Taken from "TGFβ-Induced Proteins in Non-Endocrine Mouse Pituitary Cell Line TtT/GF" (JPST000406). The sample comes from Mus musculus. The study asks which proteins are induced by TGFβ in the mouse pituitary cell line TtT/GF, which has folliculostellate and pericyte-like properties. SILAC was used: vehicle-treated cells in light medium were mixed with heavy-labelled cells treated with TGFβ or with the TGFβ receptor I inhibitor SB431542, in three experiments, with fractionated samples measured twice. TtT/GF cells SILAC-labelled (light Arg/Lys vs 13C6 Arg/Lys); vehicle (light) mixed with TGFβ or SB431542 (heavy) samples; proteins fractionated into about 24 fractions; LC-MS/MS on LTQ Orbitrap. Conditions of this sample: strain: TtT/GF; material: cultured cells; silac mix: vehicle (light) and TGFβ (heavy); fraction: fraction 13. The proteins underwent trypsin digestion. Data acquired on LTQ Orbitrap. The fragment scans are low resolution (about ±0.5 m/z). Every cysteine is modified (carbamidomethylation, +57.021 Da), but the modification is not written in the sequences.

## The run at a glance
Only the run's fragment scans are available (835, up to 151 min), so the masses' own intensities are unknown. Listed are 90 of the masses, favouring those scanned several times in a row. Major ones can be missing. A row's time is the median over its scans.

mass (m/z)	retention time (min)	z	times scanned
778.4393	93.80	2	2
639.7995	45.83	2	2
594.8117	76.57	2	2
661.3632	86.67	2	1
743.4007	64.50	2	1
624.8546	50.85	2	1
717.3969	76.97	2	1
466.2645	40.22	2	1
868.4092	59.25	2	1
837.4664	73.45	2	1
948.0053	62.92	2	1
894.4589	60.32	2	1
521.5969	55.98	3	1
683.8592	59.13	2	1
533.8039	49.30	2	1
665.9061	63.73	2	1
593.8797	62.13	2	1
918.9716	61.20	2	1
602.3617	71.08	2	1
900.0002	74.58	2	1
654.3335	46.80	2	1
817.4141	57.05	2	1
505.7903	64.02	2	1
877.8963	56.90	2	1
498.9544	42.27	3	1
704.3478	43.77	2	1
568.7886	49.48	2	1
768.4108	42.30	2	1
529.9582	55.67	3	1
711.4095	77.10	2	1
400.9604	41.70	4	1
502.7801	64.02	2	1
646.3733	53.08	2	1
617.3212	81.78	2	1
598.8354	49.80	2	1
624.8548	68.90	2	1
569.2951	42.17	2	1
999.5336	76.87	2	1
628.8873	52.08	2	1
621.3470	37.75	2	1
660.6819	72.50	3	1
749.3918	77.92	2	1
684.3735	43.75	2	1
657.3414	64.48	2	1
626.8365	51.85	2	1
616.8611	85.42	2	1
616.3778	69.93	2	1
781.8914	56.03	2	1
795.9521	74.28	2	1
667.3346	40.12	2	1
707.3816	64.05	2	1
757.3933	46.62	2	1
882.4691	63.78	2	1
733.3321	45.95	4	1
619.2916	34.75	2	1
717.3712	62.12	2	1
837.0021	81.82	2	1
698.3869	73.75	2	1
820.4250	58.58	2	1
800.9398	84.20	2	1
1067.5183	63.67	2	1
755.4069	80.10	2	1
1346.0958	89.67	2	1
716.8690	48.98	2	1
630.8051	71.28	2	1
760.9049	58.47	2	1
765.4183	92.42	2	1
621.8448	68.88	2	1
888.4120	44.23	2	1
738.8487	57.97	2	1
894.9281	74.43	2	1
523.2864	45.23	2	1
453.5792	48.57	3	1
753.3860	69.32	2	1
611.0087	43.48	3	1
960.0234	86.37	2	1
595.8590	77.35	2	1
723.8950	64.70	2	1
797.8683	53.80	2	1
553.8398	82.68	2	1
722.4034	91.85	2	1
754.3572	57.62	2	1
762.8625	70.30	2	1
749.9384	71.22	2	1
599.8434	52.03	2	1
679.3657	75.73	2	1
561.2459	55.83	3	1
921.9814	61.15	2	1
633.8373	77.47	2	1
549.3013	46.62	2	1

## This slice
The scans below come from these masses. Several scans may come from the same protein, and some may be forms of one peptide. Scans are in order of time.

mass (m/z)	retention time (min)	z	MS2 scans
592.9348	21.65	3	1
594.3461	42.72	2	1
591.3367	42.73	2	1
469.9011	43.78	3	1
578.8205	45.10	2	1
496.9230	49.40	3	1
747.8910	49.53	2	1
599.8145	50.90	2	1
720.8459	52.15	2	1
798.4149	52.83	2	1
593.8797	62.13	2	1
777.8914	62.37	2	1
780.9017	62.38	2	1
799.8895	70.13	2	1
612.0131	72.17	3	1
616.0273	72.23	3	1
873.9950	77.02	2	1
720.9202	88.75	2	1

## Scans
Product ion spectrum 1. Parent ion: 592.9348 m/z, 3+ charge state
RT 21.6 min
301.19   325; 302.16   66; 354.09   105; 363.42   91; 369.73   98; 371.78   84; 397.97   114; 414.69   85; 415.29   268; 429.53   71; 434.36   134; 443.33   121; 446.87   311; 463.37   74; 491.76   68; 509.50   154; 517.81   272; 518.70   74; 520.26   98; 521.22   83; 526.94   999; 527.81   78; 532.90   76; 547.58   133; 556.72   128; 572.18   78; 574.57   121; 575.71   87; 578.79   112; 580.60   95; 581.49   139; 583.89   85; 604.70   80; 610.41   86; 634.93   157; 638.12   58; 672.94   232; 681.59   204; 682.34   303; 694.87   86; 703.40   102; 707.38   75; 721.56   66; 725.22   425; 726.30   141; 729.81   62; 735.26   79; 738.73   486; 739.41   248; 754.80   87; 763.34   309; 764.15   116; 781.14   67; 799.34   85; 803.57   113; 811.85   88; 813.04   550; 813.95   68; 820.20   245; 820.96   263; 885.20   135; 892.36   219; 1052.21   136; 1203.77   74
Fragment annotation:
- 415.29: y3
- 369.73: y6++
- 892.36: y8
- 446.87: y8++
- 526.94: y9++
- 634.93: y11++
- 703.40: y12++
- 738.73: y13++
- 820.20: y14++
- 301.19: b2
- 610.41: b5
- 725.22: b6
- 363.42: b6++
- 885.20: b7
- 443.33: b7++
- 491.76: b8++
- 520.26: b9++
- 763.34: b13++
- 813.04: b14++
- 729.81: y13-H2O++
- 707.38: b6-H2O
- 434.36: b7-H2O++
- 672.94: b12-H2O++
- 509.50: b13+++ or b4
- 726.30: b6 M+1
Top candidate: HYAHTDCPGHADYVK(+6)
Reliability: 99%
Not ruled out: none
From: Elongation factor Tu, mitochondrial (Tufm, Q8BFR5)

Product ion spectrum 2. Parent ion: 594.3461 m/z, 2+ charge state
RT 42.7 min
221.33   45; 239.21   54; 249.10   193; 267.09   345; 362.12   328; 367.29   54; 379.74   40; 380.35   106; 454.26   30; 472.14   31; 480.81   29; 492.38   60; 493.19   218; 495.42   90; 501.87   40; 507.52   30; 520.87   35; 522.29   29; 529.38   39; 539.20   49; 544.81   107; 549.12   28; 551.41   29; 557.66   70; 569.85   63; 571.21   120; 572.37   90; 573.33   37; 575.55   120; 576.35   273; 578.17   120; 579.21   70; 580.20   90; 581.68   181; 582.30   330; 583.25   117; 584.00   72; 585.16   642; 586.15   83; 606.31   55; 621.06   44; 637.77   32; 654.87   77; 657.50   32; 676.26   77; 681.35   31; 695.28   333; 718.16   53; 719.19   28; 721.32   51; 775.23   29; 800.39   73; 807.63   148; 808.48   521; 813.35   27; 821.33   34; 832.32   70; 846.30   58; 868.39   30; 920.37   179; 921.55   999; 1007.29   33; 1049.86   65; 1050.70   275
Fragment annotation:
- 367.29: y3
- 495.42: y4
- 582.30: y5
- 695.28: y6
- 808.48: y7
- 921.55: y8
- 1050.70: y9
- 267.09: b2
- 380.35: b3
- 493.19: b4
- 606.31: b5
- 821.33: b7
- 249.10: b2-H2O
- 362.12: b3-H2O
- 239.21: a2
- 585.16: prec-H2O++
- 583.25: y5 M+1
Top candidate: HEILLSQSVR(+6)
Reliability: 99%
Not ruled out: none
From: Delta-1-pyrroline-5-carboxylate synthase (Aldh18a1, Q9Z110)

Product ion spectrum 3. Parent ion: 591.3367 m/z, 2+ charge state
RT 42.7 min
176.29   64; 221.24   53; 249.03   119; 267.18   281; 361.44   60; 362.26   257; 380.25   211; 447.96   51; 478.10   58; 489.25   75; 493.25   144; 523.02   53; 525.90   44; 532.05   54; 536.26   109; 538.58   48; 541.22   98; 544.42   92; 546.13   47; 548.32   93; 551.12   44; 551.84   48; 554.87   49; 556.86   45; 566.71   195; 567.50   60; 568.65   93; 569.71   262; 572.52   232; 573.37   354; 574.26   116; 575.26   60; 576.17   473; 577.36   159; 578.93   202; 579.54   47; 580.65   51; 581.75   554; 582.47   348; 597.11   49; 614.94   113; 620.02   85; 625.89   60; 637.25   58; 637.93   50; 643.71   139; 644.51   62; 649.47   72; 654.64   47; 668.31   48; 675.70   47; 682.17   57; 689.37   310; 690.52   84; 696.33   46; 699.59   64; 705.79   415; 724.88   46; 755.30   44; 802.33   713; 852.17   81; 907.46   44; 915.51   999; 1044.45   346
Against scan 2, this peptide measures about 6.02 Da lighter. Recurring here: that scan's b2, b3 and b4. Moved by the same mass: that scan's y4 to 489.25, y5 to 576.17, y6 to 689.37, y7 to 802.33, y8 to 915.51.
Fragment annotation:
- 489.25: y4
- 576.17: y5
- 689.37: y6
- 802.33: y7
- 915.51: y8
- 1044.45: y9
- 523.02: y9++
- 267.18: b2
- 380.25: b3
- 493.25: b4
- 249.03: b2-H2O
- 362.26: b3-H2O
- 582.47: prec-H2O++
- 577.36: y5 M+1
- 690.52: y6 M+1
Top candidate: HEILLSQSVR
Reliability: 99%
Not ruled out: none
From: Delta-1-pyrroline-5-carboxylate synthase (Aldh18a1, Q9Z110)

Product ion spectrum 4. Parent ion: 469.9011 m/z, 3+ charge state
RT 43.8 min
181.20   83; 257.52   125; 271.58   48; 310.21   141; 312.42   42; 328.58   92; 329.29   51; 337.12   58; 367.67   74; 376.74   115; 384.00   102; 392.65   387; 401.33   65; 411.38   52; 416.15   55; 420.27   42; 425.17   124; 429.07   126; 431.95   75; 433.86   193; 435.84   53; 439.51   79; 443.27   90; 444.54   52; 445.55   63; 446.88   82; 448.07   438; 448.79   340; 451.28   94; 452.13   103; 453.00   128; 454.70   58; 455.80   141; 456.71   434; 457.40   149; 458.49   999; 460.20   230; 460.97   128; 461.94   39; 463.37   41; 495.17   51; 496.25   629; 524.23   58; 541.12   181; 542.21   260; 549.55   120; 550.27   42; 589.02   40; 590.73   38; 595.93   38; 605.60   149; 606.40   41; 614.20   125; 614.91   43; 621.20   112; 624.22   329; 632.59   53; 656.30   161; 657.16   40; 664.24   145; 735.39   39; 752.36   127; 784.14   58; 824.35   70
Fragment annotation:
- 181.20: y1
- 310.21: y2
- 496.25: y3
- 624.22: y4
- 752.36: y5
- 376.74: y5++
- 433.86: y6++
- 429.07: b3
- 542.21: b4
- 271.58: b4++
- 656.30: b5
- 328.58: b5++
- 392.65: b6++
- 456.71: b7++
- 614.20: b9++
- 524.23: b4-H2O
- 657.16: b5 M+1
Top candidate: HYQINQQWER(+6)
Reliability: 99%
Not ruled out: none
From: Fibronectin (Fn1, P11276)

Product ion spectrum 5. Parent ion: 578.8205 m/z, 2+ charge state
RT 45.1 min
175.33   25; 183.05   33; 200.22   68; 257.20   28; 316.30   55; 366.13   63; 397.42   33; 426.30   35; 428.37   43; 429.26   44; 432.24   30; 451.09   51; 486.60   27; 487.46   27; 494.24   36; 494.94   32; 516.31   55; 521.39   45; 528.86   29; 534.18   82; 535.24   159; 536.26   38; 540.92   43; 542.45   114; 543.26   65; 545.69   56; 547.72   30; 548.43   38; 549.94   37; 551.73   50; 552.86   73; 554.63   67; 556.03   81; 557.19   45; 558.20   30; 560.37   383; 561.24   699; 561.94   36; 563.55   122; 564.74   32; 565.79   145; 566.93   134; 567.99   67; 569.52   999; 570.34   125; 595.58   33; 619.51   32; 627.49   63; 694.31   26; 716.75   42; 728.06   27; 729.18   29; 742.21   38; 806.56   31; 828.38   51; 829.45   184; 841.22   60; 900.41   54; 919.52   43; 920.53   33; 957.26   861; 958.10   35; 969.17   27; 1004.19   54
Fragment annotation:
- 316.30: y2
- 429.26: y3
- 627.49: y5
- 829.45: y7
- 900.41: y8
- 957.26: y9
- 200.22: b2
- 257.20: b3
- 534.18: y10-H2O++
- 183.05: b2-NH3
- 569.52: prec-H2O++
- 958.10: y9 M+1
Top candidate: AQGASDVVLYK(+6)
Reliability: 99%
Not ruled out: none
From: Phenylalanine--tRNA ligase beta subunit (Farsb, Q9WUA2)

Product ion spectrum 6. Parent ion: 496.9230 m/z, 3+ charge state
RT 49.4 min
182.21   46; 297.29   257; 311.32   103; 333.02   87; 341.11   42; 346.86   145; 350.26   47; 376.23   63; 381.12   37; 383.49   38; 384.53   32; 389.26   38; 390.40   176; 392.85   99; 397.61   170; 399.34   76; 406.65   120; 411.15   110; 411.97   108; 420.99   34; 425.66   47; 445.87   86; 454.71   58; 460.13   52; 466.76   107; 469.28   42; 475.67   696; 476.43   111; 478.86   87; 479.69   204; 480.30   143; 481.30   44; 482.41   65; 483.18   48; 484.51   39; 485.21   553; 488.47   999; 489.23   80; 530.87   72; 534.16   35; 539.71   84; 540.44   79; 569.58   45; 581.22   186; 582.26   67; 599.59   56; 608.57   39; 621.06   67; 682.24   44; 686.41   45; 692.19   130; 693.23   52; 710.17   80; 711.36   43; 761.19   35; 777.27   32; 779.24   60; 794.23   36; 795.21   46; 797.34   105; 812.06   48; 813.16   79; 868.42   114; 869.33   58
Fragment annotation:
- 333.02: y3
- 480.30: y4
- 581.22: y5
- 710.17: y6
- 797.34: y7
- 399.34: y7++
- 868.42: y8
- 539.71: y10++
- 411.15: b3
- 311.32: b5++
- 692.19: b6
- 454.71: b8++
- 445.87: b8-H2O++
- 346.86: b6++ or y6-H2O++
- 390.40: b7++ or y7-H2O++
- 481.30: y4 M+1
- 582.26: y5 M+1
- 693.23: b6 M+1
- 711.36: y6 M+1
- 869.33: y8 M+1
Top candidate: CLHPLASETFVSK
Reliability: 99%
Not ruled out: none
From: Four and a half LIM domains protein 1 (Fhl1, P97447)

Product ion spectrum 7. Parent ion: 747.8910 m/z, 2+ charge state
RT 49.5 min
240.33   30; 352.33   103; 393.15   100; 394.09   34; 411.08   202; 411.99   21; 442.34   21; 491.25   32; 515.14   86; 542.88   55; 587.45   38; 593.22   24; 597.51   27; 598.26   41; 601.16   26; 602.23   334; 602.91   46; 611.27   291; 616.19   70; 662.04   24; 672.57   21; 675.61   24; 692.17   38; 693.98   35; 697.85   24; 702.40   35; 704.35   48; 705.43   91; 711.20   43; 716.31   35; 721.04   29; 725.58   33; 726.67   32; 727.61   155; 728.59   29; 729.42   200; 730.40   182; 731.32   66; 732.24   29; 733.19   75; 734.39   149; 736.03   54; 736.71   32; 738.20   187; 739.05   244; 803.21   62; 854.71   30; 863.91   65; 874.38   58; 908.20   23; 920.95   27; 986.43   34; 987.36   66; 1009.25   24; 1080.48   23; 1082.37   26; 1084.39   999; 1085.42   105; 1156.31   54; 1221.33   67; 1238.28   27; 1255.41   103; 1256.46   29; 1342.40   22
Against scan 6, this peptide measures about 6.02 Da heavier. Recurring here: scan 6's b3 and b6. Moved by the same mass: scan 6's y6 to 716.31, y7 to 803.21, y8 to 874.38.
Fragment annotation:
- 716.31: y6
- 803.21: y7
- 874.38: y8
- 987.36: y9
- 1084.39: y10
- 611.27: y11++
- 411.08: b3
- 692.17: b6
- 908.20: b8
- 1009.25: b9
- 1156.31: b10
- 1255.41: b11
- 1342.40: b12
- 602.23: y11-H2O++
- 593.22: a5
- 393.15: y7-H2O++ or b3-H2O
- 411.99: b3 M+1
- 1085.42: y10 M+1
- 1256.46: b11 M+1
Top candidate: CLHPLASETFVSK(+6)
Reliability: 99%
Not ruled out: none
From: Four and a half LIM domains protein 1 (Fhl1, P97447)

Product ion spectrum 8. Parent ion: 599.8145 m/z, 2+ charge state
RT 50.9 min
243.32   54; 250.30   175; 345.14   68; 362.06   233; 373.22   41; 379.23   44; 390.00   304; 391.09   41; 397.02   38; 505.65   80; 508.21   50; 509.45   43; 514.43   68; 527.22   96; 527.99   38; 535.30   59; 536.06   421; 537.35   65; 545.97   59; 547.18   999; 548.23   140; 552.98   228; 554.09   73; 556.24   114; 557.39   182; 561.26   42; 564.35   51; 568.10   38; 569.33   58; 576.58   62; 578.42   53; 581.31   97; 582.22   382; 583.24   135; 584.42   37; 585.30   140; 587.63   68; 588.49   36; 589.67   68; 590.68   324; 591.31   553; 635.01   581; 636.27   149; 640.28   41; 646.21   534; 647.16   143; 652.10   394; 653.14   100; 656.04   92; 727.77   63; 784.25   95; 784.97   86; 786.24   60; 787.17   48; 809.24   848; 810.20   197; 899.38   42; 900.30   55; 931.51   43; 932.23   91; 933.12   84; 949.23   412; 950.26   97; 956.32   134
Fragment annotation:
- 547.18: y5
- 646.21: y6
- 809.24: y7
- 956.32: y8
- 390.00: b4
- 552.98: b5
- 652.10: b6
- 949.23: b9
- 932.23: b9-NH3
- 362.06: y3-NH3 or a4
- 536.06: y9++ or b5-NH3
- 590.68: prec-H2O++
- 391.09: b4 M+1
- 548.23: y5 M+1
- 554.09: b5 M+1
- 647.16: y6 M+1
- 653.14: b6 M+1
- 810.20: y7 M+1
- 950.26: b9 M+1
Top candidate: AGNFYVPAEPK(+6)
Reliability: 99%
Not ruled out: none
From: Large ribosomal subunit protein uL30 (Rpl7, P14148)

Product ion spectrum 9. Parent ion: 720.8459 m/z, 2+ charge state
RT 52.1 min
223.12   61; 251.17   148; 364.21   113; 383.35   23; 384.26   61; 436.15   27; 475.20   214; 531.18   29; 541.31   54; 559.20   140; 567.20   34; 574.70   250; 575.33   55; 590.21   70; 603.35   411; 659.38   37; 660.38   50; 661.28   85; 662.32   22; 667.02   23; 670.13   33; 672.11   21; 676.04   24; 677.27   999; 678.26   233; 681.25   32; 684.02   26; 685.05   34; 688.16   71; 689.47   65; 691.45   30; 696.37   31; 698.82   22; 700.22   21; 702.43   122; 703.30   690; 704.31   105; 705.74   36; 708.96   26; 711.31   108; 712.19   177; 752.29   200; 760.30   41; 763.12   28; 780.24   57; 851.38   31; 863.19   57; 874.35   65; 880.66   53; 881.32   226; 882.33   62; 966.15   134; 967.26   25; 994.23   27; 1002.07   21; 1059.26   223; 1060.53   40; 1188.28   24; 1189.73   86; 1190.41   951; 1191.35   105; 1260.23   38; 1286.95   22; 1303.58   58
Fragment annotation:
- 475.20: y3
- 590.21: y4
- 661.28: y5
- 760.30: y6
- 874.35: y7
- 1059.26: y9
- 1190.41: y10
- 1303.58: y11
- 251.17: b2
- 567.20: b5
- 681.25: b6
- 780.24: b7
- 851.38: b8
- 364.21: b3-H2O
- 223.12: a2
- 752.29: a7
- 662.32: y5 M+1
- 1191.35: y10 M+1
Top candidate: HIMGQNVADYMR(+6)
Reliability: 99%
Not ruled out: none
From: Large ribosomal subunit protein uL18 (Rpl5, P47962)

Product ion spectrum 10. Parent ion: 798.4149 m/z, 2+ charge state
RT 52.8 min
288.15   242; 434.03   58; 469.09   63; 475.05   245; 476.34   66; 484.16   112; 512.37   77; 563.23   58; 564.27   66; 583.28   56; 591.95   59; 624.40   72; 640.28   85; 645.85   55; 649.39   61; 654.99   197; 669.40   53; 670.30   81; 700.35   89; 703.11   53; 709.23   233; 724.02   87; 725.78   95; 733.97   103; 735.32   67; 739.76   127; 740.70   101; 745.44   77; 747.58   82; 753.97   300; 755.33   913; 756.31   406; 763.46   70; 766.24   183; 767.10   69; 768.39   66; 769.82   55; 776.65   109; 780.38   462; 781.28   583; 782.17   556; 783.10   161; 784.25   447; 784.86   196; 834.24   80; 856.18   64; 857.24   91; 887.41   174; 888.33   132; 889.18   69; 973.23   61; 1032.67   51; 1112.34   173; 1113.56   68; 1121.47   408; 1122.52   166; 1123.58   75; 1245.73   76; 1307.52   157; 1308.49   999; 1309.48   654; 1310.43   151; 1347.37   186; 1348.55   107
Fragment annotation:
- 288.15: y3
- 484.16: y5
- 709.23: y7
- 856.18: y8
- 1121.47: y11
- 1347.37: y13
- 769.82: y15++
- 475.05: b5
- 669.40: b7
- 887.41: b9
- 1112.34: b11
- 1308.49: b13
- 654.99: b13++
- 753.97: b15++
- 1122.52: y11 M+1
- 1309.48: b13 M+1
- 1348.55: y13 M+1
Top candidate: GGK(+6)PEPPAM(ox)PQPVPTA
Reliability: 70%
Not ruled out: GGK(+6)PEPP(ox)AMPQPVPTA, 15%; GGK(+6)PEP(ox)PAMPQPVPTA, 10%
From: Small ribosomal subunit protein uS3 (Rps3, P62908)

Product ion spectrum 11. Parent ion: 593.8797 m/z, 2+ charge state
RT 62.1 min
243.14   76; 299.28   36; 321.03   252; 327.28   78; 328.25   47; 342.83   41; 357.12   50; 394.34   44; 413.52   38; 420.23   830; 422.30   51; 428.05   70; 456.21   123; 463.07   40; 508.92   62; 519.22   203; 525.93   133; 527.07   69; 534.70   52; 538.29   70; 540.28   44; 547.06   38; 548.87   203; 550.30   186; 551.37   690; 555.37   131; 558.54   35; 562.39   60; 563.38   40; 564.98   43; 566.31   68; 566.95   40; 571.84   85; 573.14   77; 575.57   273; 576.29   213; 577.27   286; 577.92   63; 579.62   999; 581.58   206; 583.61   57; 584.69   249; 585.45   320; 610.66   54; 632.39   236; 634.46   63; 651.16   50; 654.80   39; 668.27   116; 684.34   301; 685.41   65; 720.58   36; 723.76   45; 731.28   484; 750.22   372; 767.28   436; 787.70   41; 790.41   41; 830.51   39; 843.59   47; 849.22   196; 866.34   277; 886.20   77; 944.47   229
Fragment annotation:
- 321.03: y3
- 420.23: y4
- 519.22: y5
- 632.39: y6
- 731.28: y7
- 830.51: y8
- 944.47: y9
- 243.14: b2
- 357.12: b3
- 456.21: b4
- 555.37: b5
- 668.27: b6
- 767.28: b7
- 866.34: b8
- 538.29: b5-NH3
- 651.16: b6-NH3
- 428.05: a4
- 584.69: prec-H2O++
Top candidate: IENVVLVVPAK(+6)
Reliability: 99%
Not ruled out: none
From: Xaa-Pro aminopeptidase 1 (Xpnpep1, Q6P1B1)

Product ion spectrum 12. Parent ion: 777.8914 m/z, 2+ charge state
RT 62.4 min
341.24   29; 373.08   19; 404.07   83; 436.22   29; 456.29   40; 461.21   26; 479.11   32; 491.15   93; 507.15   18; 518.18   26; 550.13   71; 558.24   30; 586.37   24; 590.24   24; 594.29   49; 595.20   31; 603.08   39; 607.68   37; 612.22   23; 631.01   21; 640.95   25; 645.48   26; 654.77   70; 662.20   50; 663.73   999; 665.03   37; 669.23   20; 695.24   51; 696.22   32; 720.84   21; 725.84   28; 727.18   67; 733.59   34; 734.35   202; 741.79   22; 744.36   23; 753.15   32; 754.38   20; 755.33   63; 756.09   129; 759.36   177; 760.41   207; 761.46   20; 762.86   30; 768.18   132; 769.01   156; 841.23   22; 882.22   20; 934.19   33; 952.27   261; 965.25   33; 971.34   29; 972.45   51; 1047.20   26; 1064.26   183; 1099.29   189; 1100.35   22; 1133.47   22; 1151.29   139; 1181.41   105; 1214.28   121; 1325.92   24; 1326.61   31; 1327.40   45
Fragment annotation:
- 404.07: y3
- 491.15: y4
- 590.24: y5
- 727.18: y6
- 952.27: y8
- 1099.29: y9
- 550.13: y9++
- 1214.28: y10
- 607.68: y10++
- 1327.40: y11
- 720.84: y12++
- 603.08: b5
- 965.25: b8
- 1064.26: b9
- 1151.29: b10
- 934.19: y8-H2O
- 1047.20: b9-NH3
- 1133.47: b10-H2O
- 769.01: prec-H2O++
- 1100.35: y9 M+1
Top candidate: NILDFPQHVSPCK
Reliability: 99%
Not ruled out: none
From: Thimet oligopeptidase (Thop1, Q8C1A5)

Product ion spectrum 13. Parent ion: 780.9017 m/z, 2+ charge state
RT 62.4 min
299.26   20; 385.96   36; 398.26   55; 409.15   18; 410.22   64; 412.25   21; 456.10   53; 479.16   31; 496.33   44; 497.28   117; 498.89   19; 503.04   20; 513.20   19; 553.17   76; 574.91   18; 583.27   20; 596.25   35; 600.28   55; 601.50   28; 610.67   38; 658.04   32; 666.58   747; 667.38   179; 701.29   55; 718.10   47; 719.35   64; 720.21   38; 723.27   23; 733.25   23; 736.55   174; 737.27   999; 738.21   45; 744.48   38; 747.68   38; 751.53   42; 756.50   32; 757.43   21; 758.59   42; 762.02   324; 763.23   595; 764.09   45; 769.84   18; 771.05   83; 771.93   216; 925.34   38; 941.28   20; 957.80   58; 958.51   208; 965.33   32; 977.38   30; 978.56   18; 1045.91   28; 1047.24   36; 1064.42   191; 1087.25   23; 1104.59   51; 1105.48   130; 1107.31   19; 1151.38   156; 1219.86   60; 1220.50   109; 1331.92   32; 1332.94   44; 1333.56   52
Against scan 12, the neutral mass is about 6.02 Da heavier. Recurring here: scan 12's b8, b9 and b10. Shifted by that mass: scan 12's y3 to 410.22, y4 to 497.28, y5 to 596.25, y6 to 733.25, y8 to 958.51.
Fragment annotation:
- 410.22: y3
- 497.28: y4
- 596.25: y5
- 733.25: y6
- 958.51: y8
- 1105.48: y9
- 553.17: y9++
- 1220.50: y10
- 610.67: y10++
- 1333.56: y11
- 456.10: b4
- 965.33: b8
- 1064.42: b9
- 1151.38: b10
- 479.16: y4-H2O
- 771.93: prec-H2O++
Top candidate: NILDFPQHVSPCK(+6)
Reliability: 99%
Not ruled out: none
From: Thimet oligopeptidase (Thop1, Q8C1A5)

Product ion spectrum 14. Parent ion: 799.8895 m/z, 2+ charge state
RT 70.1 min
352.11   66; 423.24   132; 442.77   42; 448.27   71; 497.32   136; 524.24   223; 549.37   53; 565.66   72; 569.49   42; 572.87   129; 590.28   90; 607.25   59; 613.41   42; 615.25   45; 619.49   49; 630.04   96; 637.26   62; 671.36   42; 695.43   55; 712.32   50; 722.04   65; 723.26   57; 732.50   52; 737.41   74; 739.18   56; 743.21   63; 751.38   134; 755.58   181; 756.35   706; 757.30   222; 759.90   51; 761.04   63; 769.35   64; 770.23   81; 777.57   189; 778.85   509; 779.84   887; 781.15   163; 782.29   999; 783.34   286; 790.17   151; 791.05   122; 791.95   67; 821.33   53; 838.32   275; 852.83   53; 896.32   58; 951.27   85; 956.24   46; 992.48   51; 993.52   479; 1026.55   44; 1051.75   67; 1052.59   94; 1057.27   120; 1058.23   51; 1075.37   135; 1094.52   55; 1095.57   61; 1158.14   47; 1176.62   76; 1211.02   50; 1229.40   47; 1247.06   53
Fragment annotation:
- 352.11: y3
- 423.24: y4
- 524.24: y5
- 637.26: y6
- 751.38: y7
- 838.32: y8
- 1052.59: y10
- 1075.37: b9
- 1176.62: b10
- 821.33: y8-NH3
- 630.04: b5-H2O
- 743.21: b6-H2O
Top candidate: EACWTISNITAGNR(+6)
Reliability: 99%
Not ruled out: none
From: Importin subunit alpha-5 (Kpna1, Q60960) (or a close relative)

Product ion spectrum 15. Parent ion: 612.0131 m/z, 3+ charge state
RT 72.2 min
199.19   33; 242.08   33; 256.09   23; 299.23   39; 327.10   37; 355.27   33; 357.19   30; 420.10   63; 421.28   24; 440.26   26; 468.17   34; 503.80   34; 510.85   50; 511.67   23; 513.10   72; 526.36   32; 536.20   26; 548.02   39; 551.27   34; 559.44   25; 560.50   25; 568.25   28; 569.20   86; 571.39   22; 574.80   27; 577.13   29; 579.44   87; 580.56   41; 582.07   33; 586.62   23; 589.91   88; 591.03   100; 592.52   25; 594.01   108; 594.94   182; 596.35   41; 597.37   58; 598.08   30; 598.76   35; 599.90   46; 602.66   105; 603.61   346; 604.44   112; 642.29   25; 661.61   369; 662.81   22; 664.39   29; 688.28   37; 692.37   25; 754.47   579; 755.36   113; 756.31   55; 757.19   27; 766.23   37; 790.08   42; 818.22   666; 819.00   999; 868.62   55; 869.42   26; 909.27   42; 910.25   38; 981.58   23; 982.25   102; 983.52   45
Fragment annotation:
- 642.29: y5
- 909.27: y8
- 603.61: y11++
- 754.47: y13++
- 818.22: y15++
- 256.09: b3
- 327.10: b4
- 594.94: y11-H2O++
- 661.61: y12++ or b13++
Top candidate: VVGAWDPTVPVAEIKPR
Reliability: 99%
Not ruled out: none
From: Glutathione peroxidase 7 (Gpx7, Q99LJ6)

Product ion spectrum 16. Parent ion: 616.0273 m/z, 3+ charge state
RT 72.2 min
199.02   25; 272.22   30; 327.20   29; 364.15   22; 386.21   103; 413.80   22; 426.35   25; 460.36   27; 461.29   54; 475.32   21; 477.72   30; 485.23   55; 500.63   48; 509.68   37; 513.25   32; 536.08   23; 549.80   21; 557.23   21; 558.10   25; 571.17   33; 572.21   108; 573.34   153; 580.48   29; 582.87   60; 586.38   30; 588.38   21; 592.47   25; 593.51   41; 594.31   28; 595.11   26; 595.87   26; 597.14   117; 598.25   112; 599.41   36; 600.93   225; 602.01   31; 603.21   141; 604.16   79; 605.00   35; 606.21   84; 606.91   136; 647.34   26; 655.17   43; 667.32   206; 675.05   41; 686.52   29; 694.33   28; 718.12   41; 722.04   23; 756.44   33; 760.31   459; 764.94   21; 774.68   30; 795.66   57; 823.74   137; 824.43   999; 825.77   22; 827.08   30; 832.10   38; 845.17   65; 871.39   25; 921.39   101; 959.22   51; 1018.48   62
Fragment annotation: -
Top candidate: no peptide assigned

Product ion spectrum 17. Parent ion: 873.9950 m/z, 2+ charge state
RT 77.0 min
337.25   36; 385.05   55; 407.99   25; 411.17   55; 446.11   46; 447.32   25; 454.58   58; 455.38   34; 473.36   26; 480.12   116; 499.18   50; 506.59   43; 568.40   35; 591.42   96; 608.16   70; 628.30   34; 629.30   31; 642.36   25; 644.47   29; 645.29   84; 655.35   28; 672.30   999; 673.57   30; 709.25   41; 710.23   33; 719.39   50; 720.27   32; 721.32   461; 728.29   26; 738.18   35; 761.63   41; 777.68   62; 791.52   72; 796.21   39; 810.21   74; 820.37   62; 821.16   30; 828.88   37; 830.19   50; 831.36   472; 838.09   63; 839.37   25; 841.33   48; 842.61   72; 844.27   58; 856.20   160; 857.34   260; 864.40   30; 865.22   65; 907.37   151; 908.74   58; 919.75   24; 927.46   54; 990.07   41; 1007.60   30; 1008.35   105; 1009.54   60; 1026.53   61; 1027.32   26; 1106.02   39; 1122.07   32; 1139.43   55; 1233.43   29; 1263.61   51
Fragment annotation:
- 480.12: y4
- 608.16: y5
- 721.32: y6
- 820.37: y7
- 907.37: y8
- 1263.61: y11
- 385.05: b4
- 927.46: b9
- 1026.53: b10
- 1008.35: b10-H2O
Top candidate: LASIVEQVSVLQNQGR(+6)
Reliability: 99%
Not ruled out: none
From: Delta-1-pyrroline-5-carboxylate synthase (Aldh18a1, Q9Z110)

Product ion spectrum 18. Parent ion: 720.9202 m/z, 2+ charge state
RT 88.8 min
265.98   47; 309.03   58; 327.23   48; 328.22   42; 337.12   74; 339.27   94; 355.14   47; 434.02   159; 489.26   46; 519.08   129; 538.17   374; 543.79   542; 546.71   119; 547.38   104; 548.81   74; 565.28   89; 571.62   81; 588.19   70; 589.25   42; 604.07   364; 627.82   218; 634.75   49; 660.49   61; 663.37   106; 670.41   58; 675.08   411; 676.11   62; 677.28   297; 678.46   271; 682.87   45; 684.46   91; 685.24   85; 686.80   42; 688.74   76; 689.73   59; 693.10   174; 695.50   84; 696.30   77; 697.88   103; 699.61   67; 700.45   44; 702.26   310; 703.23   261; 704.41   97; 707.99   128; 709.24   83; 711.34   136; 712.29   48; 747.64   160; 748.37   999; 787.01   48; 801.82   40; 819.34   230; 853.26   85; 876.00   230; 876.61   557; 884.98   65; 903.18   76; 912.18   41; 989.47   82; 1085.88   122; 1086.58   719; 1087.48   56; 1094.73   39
Fragment annotation:
- 538.17: y4
- 748.37: y6
- 819.34: y7
- 876.61: y8
- 989.47: y9
- 1086.58: y10
- 543.79: y10++
- 627.82: y12++
- 355.14: b4
- 565.28: b6
- 693.10: b8
- 903.18: b10
- 265.98: b3-H2O
- 337.12: b4-H2O
- 434.02: b5-H2O
- 604.07: b7-H2O
- 675.08: b8-H2O
- 676.11: b8-H2O M+1
- 1087.48: y10 M+1
Top candidate: EGPAPLGAPLPIFR(+6)
Reliability: 99%
Not ruled out: none
From: Fatty acid desaturase 3 (Fads3, Q9JJE7)

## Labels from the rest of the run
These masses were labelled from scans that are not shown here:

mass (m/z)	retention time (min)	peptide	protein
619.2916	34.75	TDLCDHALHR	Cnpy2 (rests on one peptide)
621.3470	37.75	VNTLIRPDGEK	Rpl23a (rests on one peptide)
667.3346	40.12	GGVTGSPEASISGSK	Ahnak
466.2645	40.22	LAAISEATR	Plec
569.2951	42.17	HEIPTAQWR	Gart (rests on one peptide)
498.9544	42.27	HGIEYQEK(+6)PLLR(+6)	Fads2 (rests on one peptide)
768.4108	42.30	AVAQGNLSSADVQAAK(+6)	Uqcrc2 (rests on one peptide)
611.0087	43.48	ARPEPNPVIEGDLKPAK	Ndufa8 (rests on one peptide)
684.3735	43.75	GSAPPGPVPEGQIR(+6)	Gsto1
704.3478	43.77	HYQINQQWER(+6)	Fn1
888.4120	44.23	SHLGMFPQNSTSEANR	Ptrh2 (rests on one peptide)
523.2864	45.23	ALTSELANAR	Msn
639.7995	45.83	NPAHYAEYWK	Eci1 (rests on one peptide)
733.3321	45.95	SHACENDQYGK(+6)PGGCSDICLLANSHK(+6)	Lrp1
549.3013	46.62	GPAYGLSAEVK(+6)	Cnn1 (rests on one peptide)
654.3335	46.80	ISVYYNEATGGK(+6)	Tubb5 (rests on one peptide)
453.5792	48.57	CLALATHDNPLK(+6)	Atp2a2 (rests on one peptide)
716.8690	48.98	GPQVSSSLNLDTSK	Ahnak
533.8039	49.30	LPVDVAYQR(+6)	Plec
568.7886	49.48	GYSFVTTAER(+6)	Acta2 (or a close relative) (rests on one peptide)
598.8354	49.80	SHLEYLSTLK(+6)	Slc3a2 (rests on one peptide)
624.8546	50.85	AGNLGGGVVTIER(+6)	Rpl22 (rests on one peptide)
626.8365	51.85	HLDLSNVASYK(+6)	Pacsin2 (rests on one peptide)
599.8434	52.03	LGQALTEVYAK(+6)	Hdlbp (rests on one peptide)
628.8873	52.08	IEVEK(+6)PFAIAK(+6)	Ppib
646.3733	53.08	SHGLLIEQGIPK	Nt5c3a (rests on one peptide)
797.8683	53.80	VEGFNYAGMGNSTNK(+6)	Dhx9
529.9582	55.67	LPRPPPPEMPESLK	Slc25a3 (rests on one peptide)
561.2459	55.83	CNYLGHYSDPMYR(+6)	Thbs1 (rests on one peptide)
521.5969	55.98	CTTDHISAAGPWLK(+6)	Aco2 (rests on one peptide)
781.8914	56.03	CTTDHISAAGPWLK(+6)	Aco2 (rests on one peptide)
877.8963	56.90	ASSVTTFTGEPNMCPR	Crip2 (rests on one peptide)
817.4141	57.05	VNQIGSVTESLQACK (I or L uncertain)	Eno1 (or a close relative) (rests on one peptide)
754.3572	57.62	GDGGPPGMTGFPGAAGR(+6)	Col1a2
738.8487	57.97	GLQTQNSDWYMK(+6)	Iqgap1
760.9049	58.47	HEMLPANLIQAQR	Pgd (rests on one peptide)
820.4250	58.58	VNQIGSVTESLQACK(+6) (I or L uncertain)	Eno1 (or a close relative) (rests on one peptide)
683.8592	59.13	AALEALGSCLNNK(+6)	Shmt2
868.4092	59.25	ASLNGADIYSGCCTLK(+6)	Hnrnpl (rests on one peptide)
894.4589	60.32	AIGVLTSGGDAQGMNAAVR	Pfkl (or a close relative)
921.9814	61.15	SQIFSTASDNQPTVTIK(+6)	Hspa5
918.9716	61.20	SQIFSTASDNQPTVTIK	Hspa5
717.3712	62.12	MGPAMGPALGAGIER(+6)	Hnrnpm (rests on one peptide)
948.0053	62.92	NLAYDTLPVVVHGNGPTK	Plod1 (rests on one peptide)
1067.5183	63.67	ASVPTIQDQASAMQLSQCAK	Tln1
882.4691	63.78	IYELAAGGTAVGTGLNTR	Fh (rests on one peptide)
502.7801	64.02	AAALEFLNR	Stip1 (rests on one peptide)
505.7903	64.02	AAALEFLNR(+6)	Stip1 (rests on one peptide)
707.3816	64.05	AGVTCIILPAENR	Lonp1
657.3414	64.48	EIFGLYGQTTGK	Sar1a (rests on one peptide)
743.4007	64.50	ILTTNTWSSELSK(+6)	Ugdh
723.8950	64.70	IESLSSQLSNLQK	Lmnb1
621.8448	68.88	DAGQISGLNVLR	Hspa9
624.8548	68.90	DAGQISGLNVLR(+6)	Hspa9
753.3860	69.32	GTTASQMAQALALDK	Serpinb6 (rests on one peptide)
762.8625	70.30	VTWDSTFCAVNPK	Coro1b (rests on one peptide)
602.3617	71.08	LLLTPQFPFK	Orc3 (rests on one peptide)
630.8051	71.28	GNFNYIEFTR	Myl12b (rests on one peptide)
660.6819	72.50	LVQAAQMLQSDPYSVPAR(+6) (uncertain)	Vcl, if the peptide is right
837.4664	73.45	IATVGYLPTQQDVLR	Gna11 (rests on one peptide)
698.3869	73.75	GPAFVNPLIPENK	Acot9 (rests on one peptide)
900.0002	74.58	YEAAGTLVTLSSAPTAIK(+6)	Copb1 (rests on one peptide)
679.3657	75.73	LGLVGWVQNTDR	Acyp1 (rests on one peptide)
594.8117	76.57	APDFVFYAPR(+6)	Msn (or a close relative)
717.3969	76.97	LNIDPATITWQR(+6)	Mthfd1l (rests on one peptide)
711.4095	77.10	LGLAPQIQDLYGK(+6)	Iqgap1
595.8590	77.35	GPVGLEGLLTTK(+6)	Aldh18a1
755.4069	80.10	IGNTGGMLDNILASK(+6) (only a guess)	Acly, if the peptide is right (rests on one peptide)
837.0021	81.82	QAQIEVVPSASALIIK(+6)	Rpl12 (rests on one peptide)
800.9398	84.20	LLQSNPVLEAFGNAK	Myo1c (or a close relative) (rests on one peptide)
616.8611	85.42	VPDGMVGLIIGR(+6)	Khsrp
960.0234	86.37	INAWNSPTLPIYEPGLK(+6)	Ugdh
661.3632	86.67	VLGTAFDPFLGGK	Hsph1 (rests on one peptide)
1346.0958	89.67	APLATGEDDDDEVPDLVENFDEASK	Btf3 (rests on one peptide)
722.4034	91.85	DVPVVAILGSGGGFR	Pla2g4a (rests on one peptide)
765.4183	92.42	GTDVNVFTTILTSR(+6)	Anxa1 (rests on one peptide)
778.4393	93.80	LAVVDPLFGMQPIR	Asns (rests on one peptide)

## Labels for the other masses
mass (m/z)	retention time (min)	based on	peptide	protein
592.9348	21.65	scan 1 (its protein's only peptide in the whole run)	HYAHTDCPGHADYVK(+6)	Tufm (rests on one peptide)
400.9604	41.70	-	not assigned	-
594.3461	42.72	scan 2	HEILLSQSVR(+6)	Aldh18a1
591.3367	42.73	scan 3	HEILLSQSVR	Aldh18a1
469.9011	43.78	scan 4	HYQINQQWER(+6)	Fn1
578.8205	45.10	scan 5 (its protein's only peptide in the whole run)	AQGASDVVLYK(+6)	Farsb (rests on one peptide)
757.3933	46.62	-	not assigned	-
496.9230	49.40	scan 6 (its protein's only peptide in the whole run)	CLHPLASETFVSK	Fhl1 (rests on one peptide)
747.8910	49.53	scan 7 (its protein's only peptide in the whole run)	CLHPLASETFVSK(+6)	Fhl1 (rests on one peptide)
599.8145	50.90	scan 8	AGNFYVPAEPK(+6)	Rpl7
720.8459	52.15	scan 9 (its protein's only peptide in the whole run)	HIMGQNVADYMR(+6)	Rpl5 (rests on one peptide)
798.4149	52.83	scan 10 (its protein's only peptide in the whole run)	GGK(+6)PEPPAM(ox)PQPVPTA (site uncertain)	Rps3 (rests on one peptide)
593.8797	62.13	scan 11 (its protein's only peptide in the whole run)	IENVVLVVPAK(+6)	Xpnpep1 (rests on one peptide)
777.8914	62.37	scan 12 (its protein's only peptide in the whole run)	NILDFPQHVSPCK	Thop1 (rests on one peptide)
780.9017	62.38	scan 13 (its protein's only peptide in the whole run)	NILDFPQHVSPCK(+6)	Thop1 (rests on one peptide)
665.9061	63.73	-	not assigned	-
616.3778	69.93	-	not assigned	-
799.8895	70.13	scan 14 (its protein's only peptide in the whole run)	EACWTISNITAGNR(+6)	Kpna1 (or a close relative) (rests on one peptide)
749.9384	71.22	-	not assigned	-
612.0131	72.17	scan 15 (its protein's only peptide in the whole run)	VVGAWDPTVPVAEIKPR	Gpx7 (rests on one peptide)
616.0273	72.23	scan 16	not assigned	-
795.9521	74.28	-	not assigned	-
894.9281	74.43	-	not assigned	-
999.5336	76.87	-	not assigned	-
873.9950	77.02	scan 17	LASIVEQVSVLQNQGR(+6)	Aldh18a1
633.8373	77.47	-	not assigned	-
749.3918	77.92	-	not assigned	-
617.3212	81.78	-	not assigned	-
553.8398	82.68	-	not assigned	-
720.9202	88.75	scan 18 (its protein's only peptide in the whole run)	EGPAPLGAPLPIFR(+6)	Fads3 (rests on one peptide)

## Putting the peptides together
- Scans 2, 3 and 17: 2 peptides of Delta-1-pyrroline-5-carboxylate synthase (Aldh18a1, Q9Z110). These scans cover residues 95-110 and 129-138 of its 795 residues.